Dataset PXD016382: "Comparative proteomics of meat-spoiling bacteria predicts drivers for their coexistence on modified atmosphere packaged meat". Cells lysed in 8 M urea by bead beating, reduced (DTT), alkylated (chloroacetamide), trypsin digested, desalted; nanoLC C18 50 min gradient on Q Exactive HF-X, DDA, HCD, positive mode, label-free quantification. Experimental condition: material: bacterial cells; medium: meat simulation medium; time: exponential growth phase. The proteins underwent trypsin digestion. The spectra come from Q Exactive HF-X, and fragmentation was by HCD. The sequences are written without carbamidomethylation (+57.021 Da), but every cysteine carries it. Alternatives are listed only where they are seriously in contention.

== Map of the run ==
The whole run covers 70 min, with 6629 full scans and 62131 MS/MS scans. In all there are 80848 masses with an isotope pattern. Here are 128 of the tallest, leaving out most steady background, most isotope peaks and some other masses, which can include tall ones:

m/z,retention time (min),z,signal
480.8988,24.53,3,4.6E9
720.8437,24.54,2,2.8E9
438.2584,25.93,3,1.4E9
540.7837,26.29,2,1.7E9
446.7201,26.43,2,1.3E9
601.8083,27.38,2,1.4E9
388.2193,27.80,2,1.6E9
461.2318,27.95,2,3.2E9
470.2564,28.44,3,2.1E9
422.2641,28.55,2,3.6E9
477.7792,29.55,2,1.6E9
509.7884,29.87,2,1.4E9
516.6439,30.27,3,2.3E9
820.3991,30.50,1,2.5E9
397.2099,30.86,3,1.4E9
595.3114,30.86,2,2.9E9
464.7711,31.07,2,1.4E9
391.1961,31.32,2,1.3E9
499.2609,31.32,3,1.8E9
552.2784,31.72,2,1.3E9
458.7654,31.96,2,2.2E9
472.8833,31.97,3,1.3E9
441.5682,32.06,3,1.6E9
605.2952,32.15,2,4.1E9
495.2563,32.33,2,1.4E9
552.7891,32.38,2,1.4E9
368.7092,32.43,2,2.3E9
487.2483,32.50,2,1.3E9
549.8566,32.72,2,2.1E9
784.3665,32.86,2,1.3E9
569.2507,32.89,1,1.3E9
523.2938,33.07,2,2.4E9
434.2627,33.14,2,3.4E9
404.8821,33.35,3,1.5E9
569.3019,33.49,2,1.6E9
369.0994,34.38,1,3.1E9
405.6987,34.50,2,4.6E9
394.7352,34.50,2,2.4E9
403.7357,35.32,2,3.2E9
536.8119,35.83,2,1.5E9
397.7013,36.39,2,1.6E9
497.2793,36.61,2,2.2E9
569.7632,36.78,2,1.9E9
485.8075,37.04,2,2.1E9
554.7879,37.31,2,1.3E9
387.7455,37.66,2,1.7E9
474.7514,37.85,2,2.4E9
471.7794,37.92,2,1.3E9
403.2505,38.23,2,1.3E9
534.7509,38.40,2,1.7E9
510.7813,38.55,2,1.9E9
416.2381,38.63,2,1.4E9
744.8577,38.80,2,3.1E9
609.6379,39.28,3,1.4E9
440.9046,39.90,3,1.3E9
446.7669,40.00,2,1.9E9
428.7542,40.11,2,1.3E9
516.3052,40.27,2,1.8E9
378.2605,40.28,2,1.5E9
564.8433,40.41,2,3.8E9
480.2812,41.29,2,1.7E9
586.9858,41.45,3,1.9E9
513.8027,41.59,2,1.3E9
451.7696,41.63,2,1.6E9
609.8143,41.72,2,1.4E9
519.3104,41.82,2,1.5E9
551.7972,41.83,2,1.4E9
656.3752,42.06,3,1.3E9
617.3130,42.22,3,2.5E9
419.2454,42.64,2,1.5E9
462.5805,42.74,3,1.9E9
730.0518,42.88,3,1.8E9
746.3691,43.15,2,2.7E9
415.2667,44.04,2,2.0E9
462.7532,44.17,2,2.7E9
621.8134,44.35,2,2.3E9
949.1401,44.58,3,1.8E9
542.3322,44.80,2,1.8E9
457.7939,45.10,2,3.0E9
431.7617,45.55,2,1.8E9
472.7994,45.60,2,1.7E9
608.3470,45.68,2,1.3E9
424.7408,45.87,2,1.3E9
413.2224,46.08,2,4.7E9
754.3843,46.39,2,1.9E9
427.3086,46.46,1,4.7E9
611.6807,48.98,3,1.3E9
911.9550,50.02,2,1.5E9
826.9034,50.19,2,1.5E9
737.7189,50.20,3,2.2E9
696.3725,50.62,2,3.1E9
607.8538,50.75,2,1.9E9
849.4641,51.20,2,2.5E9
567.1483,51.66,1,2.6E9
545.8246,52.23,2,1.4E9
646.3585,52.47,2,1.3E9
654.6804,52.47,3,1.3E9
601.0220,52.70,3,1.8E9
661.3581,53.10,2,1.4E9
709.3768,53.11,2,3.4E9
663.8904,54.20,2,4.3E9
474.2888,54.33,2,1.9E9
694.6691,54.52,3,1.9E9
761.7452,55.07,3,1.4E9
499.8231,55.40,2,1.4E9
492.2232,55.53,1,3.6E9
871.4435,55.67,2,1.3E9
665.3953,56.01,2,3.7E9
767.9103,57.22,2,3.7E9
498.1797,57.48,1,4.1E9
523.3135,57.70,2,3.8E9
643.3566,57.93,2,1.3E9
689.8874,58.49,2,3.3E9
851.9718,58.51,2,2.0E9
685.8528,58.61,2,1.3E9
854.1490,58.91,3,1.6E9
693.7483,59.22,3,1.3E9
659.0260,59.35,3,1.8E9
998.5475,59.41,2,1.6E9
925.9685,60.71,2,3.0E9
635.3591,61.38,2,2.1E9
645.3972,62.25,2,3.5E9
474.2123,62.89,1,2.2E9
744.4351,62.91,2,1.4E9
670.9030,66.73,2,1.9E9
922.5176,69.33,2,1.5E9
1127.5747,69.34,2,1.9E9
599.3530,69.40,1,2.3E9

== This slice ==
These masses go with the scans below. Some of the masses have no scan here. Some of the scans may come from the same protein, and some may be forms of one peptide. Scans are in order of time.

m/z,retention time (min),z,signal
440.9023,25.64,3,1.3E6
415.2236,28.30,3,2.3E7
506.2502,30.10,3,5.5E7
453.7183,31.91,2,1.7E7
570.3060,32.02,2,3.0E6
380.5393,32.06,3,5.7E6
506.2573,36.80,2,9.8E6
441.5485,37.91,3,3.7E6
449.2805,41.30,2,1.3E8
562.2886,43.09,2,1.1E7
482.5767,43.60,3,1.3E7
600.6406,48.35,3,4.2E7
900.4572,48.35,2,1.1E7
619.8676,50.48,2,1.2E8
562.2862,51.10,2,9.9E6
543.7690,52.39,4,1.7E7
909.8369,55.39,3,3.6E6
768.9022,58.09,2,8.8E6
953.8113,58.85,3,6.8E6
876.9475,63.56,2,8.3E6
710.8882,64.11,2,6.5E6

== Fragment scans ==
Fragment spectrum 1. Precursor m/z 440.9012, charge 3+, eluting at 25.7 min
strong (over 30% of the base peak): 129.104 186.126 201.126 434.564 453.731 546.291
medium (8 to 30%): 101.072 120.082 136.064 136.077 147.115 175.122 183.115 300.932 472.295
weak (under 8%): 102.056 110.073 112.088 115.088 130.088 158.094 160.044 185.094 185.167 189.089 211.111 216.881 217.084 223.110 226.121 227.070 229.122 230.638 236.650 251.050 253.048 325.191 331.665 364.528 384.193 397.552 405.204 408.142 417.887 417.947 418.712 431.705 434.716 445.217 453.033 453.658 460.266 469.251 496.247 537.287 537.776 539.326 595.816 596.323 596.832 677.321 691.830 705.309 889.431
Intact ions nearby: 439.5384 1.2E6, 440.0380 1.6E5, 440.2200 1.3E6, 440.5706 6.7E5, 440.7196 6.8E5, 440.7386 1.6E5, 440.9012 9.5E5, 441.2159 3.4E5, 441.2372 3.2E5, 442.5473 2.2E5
Identified fragments: 175.12 (y1+ +R); 460.27 (y3+ +RE); 230.64 (y3++); 331.67 (y5++ +SD); 405.20 (y6++ +F); 453.73 (y7++ +P); 546.29 (y9++ +GK); 364.53 (y9+++); 397.55 (y10+++ +V); 229.12 (b2+ +EV); 158.09 (y1-NH3+); 889.43 (y7-NH3+); 445.22 (y7-NH3++); 537.29 (y9-H2O++); 537.78 (y9-NH3++); 211.11 (b2-H2O+); 102.06 (a1+); 201.13 (a2+); 434.56 (precursor-H2O+++); 186.13 (int GK); 112.09 (immonium R-NH3); 120.08 (immonium F)
Possible peptides:
1) EVGKPFSDRER picked at isotope +1, probability 0.99
From: Uncharacterized protein (RAK27_03015, A0AAW9JY48)

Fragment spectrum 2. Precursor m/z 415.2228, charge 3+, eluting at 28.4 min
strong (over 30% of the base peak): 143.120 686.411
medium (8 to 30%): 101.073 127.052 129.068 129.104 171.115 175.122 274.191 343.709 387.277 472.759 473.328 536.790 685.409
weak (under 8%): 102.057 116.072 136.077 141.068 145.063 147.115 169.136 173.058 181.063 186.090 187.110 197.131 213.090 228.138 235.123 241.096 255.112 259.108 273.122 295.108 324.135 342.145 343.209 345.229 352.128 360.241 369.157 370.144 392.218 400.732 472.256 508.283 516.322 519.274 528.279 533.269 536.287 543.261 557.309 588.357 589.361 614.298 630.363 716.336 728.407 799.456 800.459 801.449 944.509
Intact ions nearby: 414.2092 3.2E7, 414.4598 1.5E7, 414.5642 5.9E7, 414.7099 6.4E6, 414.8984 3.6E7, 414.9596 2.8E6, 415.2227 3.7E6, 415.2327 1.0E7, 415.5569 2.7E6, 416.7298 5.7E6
Identified fragments: no assignments
Possible peptides: not identified

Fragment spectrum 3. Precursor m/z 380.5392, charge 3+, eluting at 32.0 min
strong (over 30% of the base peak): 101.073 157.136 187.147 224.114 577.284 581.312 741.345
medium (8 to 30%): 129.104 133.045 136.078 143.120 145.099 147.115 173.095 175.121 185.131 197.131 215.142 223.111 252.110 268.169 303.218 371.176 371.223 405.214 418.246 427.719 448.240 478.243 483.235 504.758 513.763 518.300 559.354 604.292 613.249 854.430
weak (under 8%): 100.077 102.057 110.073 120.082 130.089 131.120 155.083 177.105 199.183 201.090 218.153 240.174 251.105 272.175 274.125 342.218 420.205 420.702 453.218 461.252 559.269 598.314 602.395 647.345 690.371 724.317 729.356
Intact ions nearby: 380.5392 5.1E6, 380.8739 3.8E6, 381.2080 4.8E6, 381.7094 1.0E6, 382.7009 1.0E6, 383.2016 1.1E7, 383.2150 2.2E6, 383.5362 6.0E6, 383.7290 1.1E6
Identified fragments: 147.12 (y1+ +K); 303.22 (y2+ +R); 418.25 (y3+ +D); 581.31 (y4+ +Y); 741.35 (y5+ +C); 371.18 (y5++); 854.43 (y6+ +I); 427.72 (y6++); 478.24 (y7++ +T); 513.76 (y8++ +A); 185.13 (b2+ +LA); 129.10 (y1-H2O+); 130.09 (y1-NH3+); 724.32 (y5-NH3+); 504.76 (y8-H2O++); 268.17 (b3-H2O+); 157.14 (a2+); 133.05 (immonium C(cam)); 136.08 (immonium Y)
Possible peptides:
1) LATICYDRK, probability 0.99
From: Uncharacterized protein (RAK27_03015, A0AAW9JY48)

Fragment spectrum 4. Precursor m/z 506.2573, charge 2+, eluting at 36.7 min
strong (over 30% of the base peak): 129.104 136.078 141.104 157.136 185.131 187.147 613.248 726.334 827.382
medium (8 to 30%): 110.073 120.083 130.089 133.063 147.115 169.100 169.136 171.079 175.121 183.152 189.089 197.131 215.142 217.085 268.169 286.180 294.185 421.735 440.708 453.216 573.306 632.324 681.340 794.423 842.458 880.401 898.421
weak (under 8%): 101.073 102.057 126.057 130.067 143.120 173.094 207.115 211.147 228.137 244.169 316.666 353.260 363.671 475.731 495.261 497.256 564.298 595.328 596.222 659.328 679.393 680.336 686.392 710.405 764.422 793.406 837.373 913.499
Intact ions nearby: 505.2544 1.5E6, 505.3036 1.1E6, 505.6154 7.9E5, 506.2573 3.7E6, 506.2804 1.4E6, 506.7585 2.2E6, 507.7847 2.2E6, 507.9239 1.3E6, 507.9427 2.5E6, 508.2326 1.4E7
Against scan 3, the neutral mass is about 128.10 Da lighter. Recurring here: that scan's b2+. Shifted by that mass, divided by the ion's charge: that scan's y2+ to 175.12 (y1+ here), y4+ to 453.22 (y3+ here), y5+ to 613.25 (y4+ here), y6+ to 726.33 (y5+ here), y6++ to 363.67 (y5++ here).
Identified fragments: 175.12 (y1+ +R); 453.22 (y3+ +YD); 613.25 (y4+ +C); 726.33 (y5+ +I); 363.67 (y5++); 827.38 (y6+ +T); 898.42 (y7+ +A); 185.13 (b2+ +LA); 286.18 (b3+ +T); 596.22 (y4-NH3+); 440.71 (y7-H2O++); 268.17 (b3-H2O+); 157.14 (a2+); 497.26 (precursor-H2O++); 173.09 (int AT); 187.15 (int TI-CO); 197.13 (int TI-H2O); 215.14 (int TI); 136.08 (immonium Y)
Possible peptides:
1) LATICYDR, probability 0.99
From: Uncharacterized protein (RAK27_03015, A0AAW9JY48)

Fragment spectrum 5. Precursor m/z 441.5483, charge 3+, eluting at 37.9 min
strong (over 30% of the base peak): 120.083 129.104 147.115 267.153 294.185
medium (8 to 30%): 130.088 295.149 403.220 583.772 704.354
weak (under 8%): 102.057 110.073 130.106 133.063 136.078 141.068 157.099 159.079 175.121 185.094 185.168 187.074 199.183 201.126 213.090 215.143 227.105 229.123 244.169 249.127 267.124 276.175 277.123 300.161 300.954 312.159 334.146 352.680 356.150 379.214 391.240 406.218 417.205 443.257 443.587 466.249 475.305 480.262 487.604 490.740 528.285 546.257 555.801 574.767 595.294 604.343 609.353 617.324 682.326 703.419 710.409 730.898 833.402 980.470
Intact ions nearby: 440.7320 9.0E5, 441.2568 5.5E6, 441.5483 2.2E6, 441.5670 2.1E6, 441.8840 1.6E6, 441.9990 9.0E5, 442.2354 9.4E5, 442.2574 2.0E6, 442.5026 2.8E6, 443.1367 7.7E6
Identified fragments: 175.12 (y1+ +R); 379.21 (y3+ +GF); 480.26 (y4+ +T); 617.32 (y5+ +H); 704.35 (y6+ +S); 352.68 (y6++); 833.40 (y7+ +E); 417.21 (y7++); 980.47 (y8+ +F); 490.74 (y8++); 583.77 (y10++ +GE); 157.10 (b2+ +GV); 300.16 (y5-H2O++); 546.26 (y9-H2O++); 574.77 (y10-H2O++); 129.10 (a2+); 334.15 (int GEF); 102.06 (immonium E); 110.07 (immonium H); 120.08 (immonium F); 130.11 (a2+ M+1)
Possible peptides:
1) GVGEFESHTGFR, probability 0.99
From: Uncharacterized protein (RAK27_03015, A0AAW9JY48)

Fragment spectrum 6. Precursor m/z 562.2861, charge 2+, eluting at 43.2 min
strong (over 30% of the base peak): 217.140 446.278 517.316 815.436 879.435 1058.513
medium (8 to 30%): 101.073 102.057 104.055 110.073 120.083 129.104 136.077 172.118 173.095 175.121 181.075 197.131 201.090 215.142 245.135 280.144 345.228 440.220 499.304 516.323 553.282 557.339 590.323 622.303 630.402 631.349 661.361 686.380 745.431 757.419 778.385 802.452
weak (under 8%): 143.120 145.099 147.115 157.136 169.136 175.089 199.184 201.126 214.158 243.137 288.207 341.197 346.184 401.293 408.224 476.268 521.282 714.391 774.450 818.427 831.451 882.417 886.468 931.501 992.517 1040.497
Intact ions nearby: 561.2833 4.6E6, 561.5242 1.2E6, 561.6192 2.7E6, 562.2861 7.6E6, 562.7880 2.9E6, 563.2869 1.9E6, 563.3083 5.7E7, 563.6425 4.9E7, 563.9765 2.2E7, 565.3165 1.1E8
Identified fragments: 175.12 (y1+ +R); 288.21 (y2+ +I); 401.29 (y3+ +I); 516.32 (y4+ +D); 631.35 (y5+ +D); 778.39 (y6+ +M(+15.99)); 879.44 (y7+ +T); 440.22 (y7++); 992.52 (y8+ +I); 245.14 (b2+ +MI); 346.18 (b3+ +T); 714.39 (y6-CH4SO+); 815.44 (y7-CH4SO+); 408.22 (y7-CH4SO++); 217.14 (a2+); 553.28 (precursor-H2O++); 104.06 (immonium M)
Possible peptides:
1) MITM(+15.99)DDIIR, probability 0.99
From: Peptide deformylase (def, A0AAW9JYB0)

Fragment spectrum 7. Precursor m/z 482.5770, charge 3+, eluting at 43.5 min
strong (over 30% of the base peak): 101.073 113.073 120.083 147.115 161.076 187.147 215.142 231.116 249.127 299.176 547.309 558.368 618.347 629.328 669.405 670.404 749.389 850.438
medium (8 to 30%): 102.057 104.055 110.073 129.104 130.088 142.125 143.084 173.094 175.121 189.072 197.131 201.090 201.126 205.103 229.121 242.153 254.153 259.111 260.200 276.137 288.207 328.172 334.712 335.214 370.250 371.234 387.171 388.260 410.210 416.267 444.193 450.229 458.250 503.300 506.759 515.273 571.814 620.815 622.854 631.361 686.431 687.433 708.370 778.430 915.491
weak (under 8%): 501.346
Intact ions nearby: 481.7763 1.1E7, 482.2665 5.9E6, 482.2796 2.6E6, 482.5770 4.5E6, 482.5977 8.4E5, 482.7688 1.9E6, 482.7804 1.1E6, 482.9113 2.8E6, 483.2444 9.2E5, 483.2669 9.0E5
Identified fragments: 175.12 (y1+ +R); 288.21 (y2+ +L); 503.30 (y4+ +QS); 631.36 (y5+ +Q); 778.43 (y6+ +F); 915.49 (y7+ +H); 458.25 (y7++); 515.27 (y8++ +N); 571.81 (y9++ +I); 629.33 (y10++ +D); 189.07 (b2+ +GM); 506.76 (y8-NH3++); 620.82 (y10-NH3++); 161.08 (a2+); 101.07 (immonium Q); 104.06 (immonium M); 110.07 (immonium H); 120.08 (immonium F)
Possible peptides:
1) GMDINHFQQSLR, probability 0.98
From: Uncharacterized protein (RAK27_03015, A0AAW9JY48)

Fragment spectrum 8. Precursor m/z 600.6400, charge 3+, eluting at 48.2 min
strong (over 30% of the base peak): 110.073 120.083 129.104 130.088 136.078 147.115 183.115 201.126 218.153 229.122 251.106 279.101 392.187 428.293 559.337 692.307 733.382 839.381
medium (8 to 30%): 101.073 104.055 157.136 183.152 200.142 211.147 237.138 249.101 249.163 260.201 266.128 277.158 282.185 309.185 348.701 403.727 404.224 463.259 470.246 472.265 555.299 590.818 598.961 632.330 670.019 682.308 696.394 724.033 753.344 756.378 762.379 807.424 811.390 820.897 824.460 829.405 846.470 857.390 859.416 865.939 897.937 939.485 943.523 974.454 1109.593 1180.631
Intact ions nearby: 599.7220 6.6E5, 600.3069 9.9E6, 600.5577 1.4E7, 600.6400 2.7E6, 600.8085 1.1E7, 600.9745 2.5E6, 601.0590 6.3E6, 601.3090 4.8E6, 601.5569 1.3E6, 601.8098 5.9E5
Identified fragments: 147.12 (y1+ +K); 260.20 (y2+ +L); 632.33 (y5+ +DQE); 733.38 (y6+ +T); 846.47 (y7+ +L); 943.52 (y8+ +P); 472.27 (y8++); 857.39 (b8+); 129.10 (y1-H2O+); 130.09 (y1-NH3+); 463.26 (y8-H2O++); 692.31 (b7-H2O+); 839.38 (b8-H2O+); 101.07 (immonium Q); 110.07 (immonium H); 120.08 (immonium F)
Possible peptides:
1) ESAAHVDFPLTDQELK, probability 0.90
From: Peptide deformylase (def, A0AAW9JYB0)

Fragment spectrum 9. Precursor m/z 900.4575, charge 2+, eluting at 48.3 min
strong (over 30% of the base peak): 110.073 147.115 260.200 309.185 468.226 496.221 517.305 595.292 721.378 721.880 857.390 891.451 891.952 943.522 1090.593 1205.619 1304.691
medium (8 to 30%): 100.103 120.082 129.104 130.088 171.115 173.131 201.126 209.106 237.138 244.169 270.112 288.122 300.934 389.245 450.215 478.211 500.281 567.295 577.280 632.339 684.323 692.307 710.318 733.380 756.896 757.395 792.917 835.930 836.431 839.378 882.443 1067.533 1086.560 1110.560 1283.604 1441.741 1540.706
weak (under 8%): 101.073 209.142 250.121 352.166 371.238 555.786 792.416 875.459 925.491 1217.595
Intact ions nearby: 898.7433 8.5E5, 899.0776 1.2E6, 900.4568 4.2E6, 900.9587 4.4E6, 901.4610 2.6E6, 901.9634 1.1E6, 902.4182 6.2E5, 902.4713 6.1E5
The same neutral mass as scan 8, in a different charge state and at about the same time. The peaks in common include scan 8's b8+, y1+, y2+, y5+, y6+ and y8+.
Identified fragments: 147.12 (y1+ +K); 260.20 (y2+ +L); 389.25 (y3+ +E); 517.31 (y4+ +Q); 632.34 (y5+ +D); 733.38 (y6+ +T); 943.52 (y8+ +PL); 1090.59 (y9+ +F); 1205.62 (y10+ +D); 1304.69 (y11+ +V); 1441.74 (y12+ +H); 721.38 (y12++); 756.90 (y13++ +A); 792.42 (y14++ +A); 835.93 (y15++ +S); 288.12 (b3+ +ESA); 496.22 (b5+ +AH); 595.29 (b6+ +V); 710.32 (b7+ +D); 857.39 (b8+ +F); 1067.53 (b10+ +PL); 1283.60 (b12+ +TD); 1540.71 (b14+ +QE); 129.10 (y1-H2O+); 130.09 (y1-NH3+); 371.24 (y3-H2O+); 500.28 (y4-NH3+); 270.11 (b3-H2O+); 478.21 (b5-H2O+); 577.28 (b6-H2O+); 692.31 (b7-H2O+); 839.38 (b8-H2O+); 468.23 (a5+); 567.30 (a6+); 891.45 (precursor-H2O++); 209.11 (int AH); 209.14 (int HV-CO); 237.14 (int HV); 352.17 (int HVD); 684.32 (int PLTDQE); 101.07 (immonium Q); 110.07 (immonium H); 120.08 (immonium F); 721.88 (y12++ M+1); 757.40 (y13++ M+1); 792.92 (y14++ M+1); 836.43 (y15++ M+1); 891.95 (precursor-H2O++ M+1)
Possible peptides:
1) ESAAHVDFPLTDQELK, probability 0.99
From: Peptide deformylase (def, A0AAW9JYB0)

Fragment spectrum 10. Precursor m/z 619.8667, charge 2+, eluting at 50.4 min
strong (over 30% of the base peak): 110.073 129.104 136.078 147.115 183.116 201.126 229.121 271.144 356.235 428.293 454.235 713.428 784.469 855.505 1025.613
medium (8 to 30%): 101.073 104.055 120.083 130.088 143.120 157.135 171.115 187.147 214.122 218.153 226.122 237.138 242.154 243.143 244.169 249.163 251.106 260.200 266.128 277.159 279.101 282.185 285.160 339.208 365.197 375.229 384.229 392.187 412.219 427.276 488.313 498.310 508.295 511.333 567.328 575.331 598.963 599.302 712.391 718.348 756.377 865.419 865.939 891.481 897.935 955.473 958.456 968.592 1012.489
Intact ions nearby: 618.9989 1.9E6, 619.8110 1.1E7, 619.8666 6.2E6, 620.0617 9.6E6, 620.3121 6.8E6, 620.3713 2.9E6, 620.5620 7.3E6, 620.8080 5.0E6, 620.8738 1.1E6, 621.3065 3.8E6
Identified fragments: 147.12 (y1+ +K); 260.20 (y2+ +I); 375.23 (y3+ +D); 488.31 (y4+ +L); 713.43 (y6+ +PQ); 784.47 (y7+ +A); 855.51 (y8+ +A); 968.59 (y9+ +L); 1025.61 (y10+ +G); 214.12 (b3+ +GGV); 271.14 (b4+ +G); 384.23 (b5+ +L); 129.10 (y1-H2O+); 130.09 (y1-NH3+); 508.30 (b7-H2O+); 356.24 (a5+); 242.15 (int GLA); 339.21 (int PQL); 454.24 (int PQLD); 101.07 (immonium Q)
Possible peptides:
1) GGVGLAAPQLDIK, probability 0.99
From: a variant or close relative of Peptide deformylase (def, A0AAW9JYB0)

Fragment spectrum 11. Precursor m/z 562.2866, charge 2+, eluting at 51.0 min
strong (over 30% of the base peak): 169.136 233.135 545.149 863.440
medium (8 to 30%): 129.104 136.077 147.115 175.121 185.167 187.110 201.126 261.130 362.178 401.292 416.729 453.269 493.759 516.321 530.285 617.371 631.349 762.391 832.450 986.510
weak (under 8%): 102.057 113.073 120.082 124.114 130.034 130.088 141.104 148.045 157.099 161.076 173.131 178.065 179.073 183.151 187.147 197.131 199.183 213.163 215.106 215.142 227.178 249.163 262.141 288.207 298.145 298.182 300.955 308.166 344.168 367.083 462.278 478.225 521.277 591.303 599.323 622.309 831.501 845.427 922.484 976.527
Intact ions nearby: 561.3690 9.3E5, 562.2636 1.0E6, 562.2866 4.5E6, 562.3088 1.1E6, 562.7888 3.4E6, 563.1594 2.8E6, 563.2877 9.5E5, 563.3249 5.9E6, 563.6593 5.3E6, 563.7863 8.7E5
Same precursor as scan 6, but 8 min later. A modification may sit on another residue here, which would move the fragments between the two sites. The peaks in common include scan 6's y1+, y2+, y3+, y4+ and y5+.
Identified fragments: 175.12 (y1+ +R); 288.21 (y2+ +I); 401.29 (y3+ +I); 516.32 (y4+ +D); 631.35 (y5+ +D); 762.39 (y6+ +M); 863.44 (y7+ +T); 976.53 (y8+ +I); 261.13 (b2+ +M(+15.99)I); 362.18 (b3+ +T); 845.43 (y7-H2O+); 197.13 (b2-CH4SO+); 298.18 (b3-CH4SO+); 344.17 (b3-H2O+); 233.14 (a2+); 530.29 (precursor-CH4SO++); 187.15 (int IT-CO); 199.18 (int II-CO); 215.14 (int IT); 227.18 (int II)
Possible peptides:
1) M(+15.99)ITMDDIIR, probability 0.99
From: Peptide deformylase (def, A0AAW9JYB0)

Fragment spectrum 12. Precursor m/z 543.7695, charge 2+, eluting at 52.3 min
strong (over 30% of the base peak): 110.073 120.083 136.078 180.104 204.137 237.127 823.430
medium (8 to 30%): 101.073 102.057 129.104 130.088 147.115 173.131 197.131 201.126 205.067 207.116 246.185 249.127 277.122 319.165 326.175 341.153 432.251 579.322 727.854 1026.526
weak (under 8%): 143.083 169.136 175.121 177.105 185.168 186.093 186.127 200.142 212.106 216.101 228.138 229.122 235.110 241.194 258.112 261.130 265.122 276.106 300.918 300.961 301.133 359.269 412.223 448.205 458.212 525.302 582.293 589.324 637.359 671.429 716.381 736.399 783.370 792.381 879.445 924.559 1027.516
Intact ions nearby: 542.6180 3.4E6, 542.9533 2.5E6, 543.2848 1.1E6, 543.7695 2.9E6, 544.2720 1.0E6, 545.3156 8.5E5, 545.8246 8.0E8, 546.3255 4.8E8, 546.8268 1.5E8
Identified fragments: no assignments
Possible peptides: unknown

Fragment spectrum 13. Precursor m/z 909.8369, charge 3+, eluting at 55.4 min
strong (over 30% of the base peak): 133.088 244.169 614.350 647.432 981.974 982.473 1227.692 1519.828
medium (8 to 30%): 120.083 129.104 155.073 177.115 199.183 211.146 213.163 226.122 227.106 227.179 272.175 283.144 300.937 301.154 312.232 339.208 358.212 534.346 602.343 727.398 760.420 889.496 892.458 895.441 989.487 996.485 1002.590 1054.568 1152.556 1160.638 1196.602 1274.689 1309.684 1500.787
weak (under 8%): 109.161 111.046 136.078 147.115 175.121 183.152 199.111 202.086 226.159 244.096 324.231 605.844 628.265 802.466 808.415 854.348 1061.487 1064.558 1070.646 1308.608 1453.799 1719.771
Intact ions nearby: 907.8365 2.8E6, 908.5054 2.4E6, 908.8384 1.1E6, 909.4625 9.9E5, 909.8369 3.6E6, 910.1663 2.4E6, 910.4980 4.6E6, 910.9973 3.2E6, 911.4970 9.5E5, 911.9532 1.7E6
Identified fragments: 147.12 (y1+ +K); 244.17 (y2+ +P); 358.21 (y3+ +N); 602.34 (y5+ +MI); 802.47 (y7+ +TV); 889.50 (y8+ +S); 1227.69 (y11+ +PQL); 614.35 (y11++); 1453.80 (y13+ +PE); 727.40 (y13++); 227.18 (b2+ +II); 534.35 (b5+ +AVH); 647.43 (b6+ +I); 1160.64 (b11+); 1274.69 (b12+ +N); 1500.79 (b14+ +PE); 129.10 (y1-H2O+); 226.16 (y2-H2O+); 1054.57 (b20-H2O++); 199.18 (a2+); 339.21 (int PQL); 628.27 (int PGTEEN)
Possible peptides:
1) IIAVHIPGTEENPEPQLSTVMINPK, probability 0.90
From: Peptide deformylase (def, A0AAW9JYB0)

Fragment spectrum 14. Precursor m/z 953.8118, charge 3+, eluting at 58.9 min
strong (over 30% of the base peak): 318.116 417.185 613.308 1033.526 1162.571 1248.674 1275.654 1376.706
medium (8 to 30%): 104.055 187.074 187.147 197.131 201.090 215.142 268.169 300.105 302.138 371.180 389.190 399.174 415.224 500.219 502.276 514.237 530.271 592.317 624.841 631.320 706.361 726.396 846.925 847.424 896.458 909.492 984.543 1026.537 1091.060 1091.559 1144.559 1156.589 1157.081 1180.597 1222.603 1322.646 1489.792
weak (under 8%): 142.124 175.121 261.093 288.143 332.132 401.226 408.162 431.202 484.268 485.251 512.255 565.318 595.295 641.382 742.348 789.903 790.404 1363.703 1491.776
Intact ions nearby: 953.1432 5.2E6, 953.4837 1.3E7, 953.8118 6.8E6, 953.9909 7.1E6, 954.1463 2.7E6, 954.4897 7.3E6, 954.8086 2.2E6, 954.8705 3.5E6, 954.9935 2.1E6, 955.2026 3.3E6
Identified fragments: 175.12 (y1+ +R); 565.32 (y4+ +YNL); 909.49 (y7+ +SEK); 1248.67 (y10+ +PEL); 624.84 (y10++); 1363.70 (y11+ +D); 1491.78 (y12+ +Q); 789.90 (y13++ +S); 846.93 (y14++ +N); 896.46 (y15++ +V); 1026.54 (y17++ +FL); 1091.06 (y18++ +E); 1156.59 (y19++ +M); 215.14 (b2+ +LT); 415.22 (b4+ +AE); 197.13 (b2-H2O+); 268.17 (b3-H2O+); 187.15 (a2+); 302.14 (int TAE); 332.13 (int AEM); 408.16 (int MEF); 104.06 (immonium M); 790.40 (y13++ M+1); 847.42 (y14++ M+1); 1091.56 (y18++ M+1); 1157.08 (y19++ M+1)
Possible peptides:
1) LTAEMMEFLVNSQDPELSEKYNLR picked at isotope +2, probability 0.99
From: Peptide deformylase (def, A0AAW9JYB0)

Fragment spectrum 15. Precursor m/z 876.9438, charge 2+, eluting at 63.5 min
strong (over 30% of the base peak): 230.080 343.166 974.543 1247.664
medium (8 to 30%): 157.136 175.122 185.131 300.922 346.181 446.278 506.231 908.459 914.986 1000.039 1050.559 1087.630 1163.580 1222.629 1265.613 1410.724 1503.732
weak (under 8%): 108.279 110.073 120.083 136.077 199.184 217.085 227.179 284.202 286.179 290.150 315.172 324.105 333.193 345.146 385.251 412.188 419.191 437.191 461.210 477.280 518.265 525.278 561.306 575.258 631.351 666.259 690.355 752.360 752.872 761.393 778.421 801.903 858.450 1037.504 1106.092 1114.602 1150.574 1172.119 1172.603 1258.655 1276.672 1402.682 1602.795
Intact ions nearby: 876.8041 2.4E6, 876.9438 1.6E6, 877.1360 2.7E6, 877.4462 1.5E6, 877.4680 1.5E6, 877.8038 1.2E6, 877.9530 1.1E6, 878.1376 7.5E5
Identified fragments: 175.12 (y1+ +R); 290.15 (y2+ +D); 419.19 (y3+ +E); 518.27 (y4+ +V); 631.35 (y5+ +L); 778.42 (y6+ +F); 974.54 (y8+ +PV); 1087.63 (y9+ +I); 1247.66 (y10+ +C); 1410.72 (y11+ +Y); 230.08 (b2+ +DN); 343.17 (b3+ +L); 506.23 (b4+ +Y); 666.26 (b5+ +C); 761.39 (y6-NH3+); 315.17 (a3+); 324.11 (int YC); 437.19 (int LYC); 120.08 (immonium F); 136.08 (immonium Y)
Possible peptides:
1) DNLYCIPVFLVEDR, probability 0.99
From: Uncharacterized protein (RAK27_03015, A0AAW9JY48)

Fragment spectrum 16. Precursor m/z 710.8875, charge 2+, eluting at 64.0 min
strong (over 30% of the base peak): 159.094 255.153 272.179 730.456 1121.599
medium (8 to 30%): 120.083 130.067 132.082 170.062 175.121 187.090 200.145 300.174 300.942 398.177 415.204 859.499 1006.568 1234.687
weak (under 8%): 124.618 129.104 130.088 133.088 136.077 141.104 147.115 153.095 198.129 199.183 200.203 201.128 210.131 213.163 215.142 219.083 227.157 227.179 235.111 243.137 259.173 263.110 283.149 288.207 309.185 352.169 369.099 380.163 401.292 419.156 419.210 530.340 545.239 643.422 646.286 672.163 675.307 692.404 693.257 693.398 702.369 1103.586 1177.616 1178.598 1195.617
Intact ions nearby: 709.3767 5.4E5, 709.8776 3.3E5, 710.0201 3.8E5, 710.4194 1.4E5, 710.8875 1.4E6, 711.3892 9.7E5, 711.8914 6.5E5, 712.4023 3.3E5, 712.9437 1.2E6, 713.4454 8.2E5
Identified fragments: 175.12 (y1+ +R); 288.21 (y2+ +L); 401.29 (y3+ +L); 530.34 (y4+ +E); 643.42 (y5+ +I); 730.46 (y6+ +S); 859.50 (y7+ +E); 1006.57 (y8+ +F); 1121.60 (y9+ +D); 1234.69 (y10+ +I); 300.17 (b2+ +WI); 415.20 (b3+ +D); 1103.59 (y9-H2O+); 272.18 (a2+); 702.37 (precursor-NH3++); 199.18 (int LL-CO); 215.14 (int IE-CO); 227.18 (int LL); 243.14 (int IE); 120.08 (immonium F); 159.09 (immonium W)
Possible peptides:
1) WIDFESIELLR, probability 0.99
From: Uncharacterized protein (RAK27_03015, A0AAW9JY48)

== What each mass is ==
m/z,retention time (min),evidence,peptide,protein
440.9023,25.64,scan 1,EVGKPFSDRER picked at isotope +1,Uncharacterized protein (A0AAW9JY48)
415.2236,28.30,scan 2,unassigned,-
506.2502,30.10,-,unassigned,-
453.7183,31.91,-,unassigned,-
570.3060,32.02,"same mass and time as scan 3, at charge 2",LATICYDRK,Uncharacterized protein (A0AAW9JY48)
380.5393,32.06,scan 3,LATICYDRK,Uncharacterized protein (A0AAW9JY48)
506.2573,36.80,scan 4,LATICYDR,Uncharacterized protein (A0AAW9JY48)
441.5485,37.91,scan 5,GVGEFESHTGFR,Uncharacterized protein (A0AAW9JY48)
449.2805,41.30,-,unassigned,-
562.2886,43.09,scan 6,MITM(+15.99)DDIIR,def
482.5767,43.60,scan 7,GMDINHFQQSLR,Uncharacterized protein (A0AAW9JY48)
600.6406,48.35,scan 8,ESAAHVDFPLTDQELK,def
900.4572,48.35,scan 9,ESAAHVDFPLTDQELK,def
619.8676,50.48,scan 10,GGVGLAAPQLDIK,a variant or close relative of def
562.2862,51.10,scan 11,M(+15.99)ITMDDIIR,def
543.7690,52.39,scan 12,unassigned,-
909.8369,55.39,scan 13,IIAVHIPGTEENPEPQLSTVMINPK,def
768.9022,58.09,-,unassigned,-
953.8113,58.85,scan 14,LTAEMMEFLVNSQDPELSEKYNLR picked at isotope +2,def
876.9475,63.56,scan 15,DNLYCIPVFLVEDR,Uncharacterized protein (A0AAW9JY48)
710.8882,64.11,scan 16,WIDFESIELLR,Uncharacterized protein (A0AAW9JY48)

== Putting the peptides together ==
- Scans 1, 3, 4, 5, 7, 15 and 16: 7 peptides of Uncharacterized protein (RAK27_03015, A0AAW9JY48). These scans cover residues 21-32, 46-57, 82-92, 203-216 and 219-238 of its 254 residues.
- Scans 6, 8, 9, 10, 11, 13 and 14: 5 peptides of Peptide deformylase (def, A0AAW9JYB0) or of its close relatives.